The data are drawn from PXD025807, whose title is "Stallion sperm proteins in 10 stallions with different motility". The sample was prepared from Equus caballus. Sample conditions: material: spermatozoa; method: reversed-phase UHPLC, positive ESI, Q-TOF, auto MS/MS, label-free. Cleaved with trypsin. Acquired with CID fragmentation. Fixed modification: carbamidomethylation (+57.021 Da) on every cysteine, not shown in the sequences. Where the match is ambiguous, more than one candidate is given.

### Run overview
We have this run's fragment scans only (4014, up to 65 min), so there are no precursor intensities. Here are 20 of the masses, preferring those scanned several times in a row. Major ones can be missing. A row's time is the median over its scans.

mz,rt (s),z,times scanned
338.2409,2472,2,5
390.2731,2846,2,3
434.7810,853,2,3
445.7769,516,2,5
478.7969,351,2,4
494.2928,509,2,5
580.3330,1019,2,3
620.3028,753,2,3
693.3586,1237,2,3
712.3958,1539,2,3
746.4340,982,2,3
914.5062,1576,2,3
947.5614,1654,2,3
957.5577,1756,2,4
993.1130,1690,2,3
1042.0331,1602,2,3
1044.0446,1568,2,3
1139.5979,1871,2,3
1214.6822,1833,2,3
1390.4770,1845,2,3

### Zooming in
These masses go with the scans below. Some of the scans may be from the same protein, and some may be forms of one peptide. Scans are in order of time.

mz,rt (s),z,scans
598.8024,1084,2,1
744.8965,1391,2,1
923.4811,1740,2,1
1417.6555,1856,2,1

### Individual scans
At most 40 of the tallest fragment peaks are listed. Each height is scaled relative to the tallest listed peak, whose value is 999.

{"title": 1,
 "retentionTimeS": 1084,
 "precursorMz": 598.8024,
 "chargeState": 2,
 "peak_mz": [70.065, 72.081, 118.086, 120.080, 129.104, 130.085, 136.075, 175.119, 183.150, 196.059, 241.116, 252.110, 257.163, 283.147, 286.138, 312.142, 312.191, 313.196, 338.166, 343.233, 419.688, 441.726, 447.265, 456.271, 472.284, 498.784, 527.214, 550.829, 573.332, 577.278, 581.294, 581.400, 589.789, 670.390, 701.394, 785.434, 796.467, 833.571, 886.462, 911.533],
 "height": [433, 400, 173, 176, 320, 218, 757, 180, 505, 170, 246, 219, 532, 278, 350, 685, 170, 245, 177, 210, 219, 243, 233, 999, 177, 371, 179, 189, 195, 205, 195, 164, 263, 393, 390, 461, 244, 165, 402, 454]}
Marked peaks: 175.119 is y1, 573.332 is y5, 670.390 is y6, 886.462 is y8, 527.214 is b4, 257.163 is y2-NH3, 283.147 is a2, 589.789 is precursor-H2O²⁺, 70.065 is immonium P, 72.081 is immonium V, 120.080 is immonium F, 136.075 is immonium Y
Leading candidate: FYTDPVEAVR
ID confidence: probable, 90%
Also possible: none in contention

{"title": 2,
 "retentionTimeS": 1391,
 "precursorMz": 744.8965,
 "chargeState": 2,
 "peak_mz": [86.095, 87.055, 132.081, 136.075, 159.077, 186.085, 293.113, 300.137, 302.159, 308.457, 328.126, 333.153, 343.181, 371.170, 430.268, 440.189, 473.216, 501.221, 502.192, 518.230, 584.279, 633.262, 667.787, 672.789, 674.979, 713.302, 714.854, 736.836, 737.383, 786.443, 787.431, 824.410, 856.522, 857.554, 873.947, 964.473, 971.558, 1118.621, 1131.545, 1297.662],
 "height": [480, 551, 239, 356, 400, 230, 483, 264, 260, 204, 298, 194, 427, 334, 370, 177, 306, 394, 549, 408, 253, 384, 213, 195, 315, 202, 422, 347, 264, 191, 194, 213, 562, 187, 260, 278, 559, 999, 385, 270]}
Marked peaks: 856.522 is y8, 971.558 is y9, 1118.621 is y10, 186.085 is b2, 371.170 is b4, 518.230 is b5, 633.262 is b6, 713.302 is b7-NH3, 1297.662 is b13-NH3, 333.153 is internal NAF, 86.095 is immonium L/I, 87.055 is immonium N
Leading candidate: ANNAFDPTSVLLAR
ID confidence: probable, 90%
Also possible: none in contention

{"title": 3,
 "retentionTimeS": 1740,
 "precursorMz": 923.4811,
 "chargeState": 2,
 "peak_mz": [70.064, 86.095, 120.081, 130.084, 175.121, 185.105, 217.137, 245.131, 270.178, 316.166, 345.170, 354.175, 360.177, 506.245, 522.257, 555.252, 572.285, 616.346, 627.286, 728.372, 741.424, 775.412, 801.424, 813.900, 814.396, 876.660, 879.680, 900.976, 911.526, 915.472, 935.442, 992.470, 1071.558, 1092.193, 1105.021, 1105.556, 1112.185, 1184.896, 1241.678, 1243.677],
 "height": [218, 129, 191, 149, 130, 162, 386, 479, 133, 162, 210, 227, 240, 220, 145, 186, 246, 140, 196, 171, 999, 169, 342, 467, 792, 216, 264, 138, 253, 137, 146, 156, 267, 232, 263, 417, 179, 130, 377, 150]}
Marked peaks: 175.121 is y1, 741.424 is y6, 911.526 is y8, 1071.558 is y9, 1241.678 is y11, 801.424 is y15²⁺, 245.131 is b2, 775.412 is b8, 935.442 is b9, 992.470 is b10, 1105.556 is b11, 217.137 is a2, 70.064 is immonium P, 86.095 is immonium L/I, 120.081 is immonium F
Leading candidate: IMVGGFGLCGIPENLIR
ID confidence: probable, 90%
Also possible: none in contention

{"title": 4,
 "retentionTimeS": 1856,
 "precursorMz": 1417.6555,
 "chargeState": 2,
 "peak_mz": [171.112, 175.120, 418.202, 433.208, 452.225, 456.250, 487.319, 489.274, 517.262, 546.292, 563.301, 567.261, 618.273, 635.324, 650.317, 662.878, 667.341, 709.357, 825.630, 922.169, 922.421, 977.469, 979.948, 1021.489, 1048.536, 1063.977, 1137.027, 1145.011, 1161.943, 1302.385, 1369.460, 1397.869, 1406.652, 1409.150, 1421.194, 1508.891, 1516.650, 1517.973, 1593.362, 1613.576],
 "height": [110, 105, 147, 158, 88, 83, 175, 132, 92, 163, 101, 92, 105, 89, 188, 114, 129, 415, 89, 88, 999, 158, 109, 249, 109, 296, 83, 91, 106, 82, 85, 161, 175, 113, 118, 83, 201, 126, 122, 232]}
Marked peaks: 175.120 is y1, 452.225 is y3, 922.421 is y7, 1021.489 is y8, 1516.650 is y12, 1145.011 is y19²⁺, 171.112 is b2, 546.292 is b5, 709.357 is b6, 1048.536 is b9, 1409.150 is precursor-NH3²⁺, 489.274 is internal LEVF
Leading candidate: GLEVFYPELGNVGCMFVPVCNNYR
ID confidence: probable, 90%
Also possible: none in contention

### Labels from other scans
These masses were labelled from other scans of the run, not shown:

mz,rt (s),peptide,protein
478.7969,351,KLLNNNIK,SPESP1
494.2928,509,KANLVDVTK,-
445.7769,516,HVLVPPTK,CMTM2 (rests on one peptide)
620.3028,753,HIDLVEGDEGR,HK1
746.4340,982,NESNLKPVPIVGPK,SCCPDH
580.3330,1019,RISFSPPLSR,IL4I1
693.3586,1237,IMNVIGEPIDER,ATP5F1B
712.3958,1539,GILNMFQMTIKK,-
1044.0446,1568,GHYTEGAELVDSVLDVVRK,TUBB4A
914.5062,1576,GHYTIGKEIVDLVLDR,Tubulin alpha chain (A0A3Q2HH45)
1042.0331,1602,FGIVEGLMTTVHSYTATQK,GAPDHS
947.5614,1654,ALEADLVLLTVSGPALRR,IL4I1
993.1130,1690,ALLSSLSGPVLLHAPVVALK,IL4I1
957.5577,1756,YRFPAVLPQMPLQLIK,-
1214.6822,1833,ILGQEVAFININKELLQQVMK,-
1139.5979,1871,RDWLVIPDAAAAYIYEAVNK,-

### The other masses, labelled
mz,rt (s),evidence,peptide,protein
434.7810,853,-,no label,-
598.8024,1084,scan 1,FYTDPVEAVR,OXCT2
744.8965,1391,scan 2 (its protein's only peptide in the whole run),ANNAFDPTSVLLAR,PRCP (rests on one peptide)
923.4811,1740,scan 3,IMVGGFGLCGIPENLIR,OXCT2
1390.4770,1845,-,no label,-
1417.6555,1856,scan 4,GLEVFYPELGNVGCMFVPVCNNYR,PEBP4
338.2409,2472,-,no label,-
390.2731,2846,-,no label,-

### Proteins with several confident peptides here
- Scans 1 and 3: 2 peptides of 3-oxoacid CoA-transferase (OXCT2, A0A9L0S1J1). These scans cover residues 144-153 and 161-177 of its 656 residues.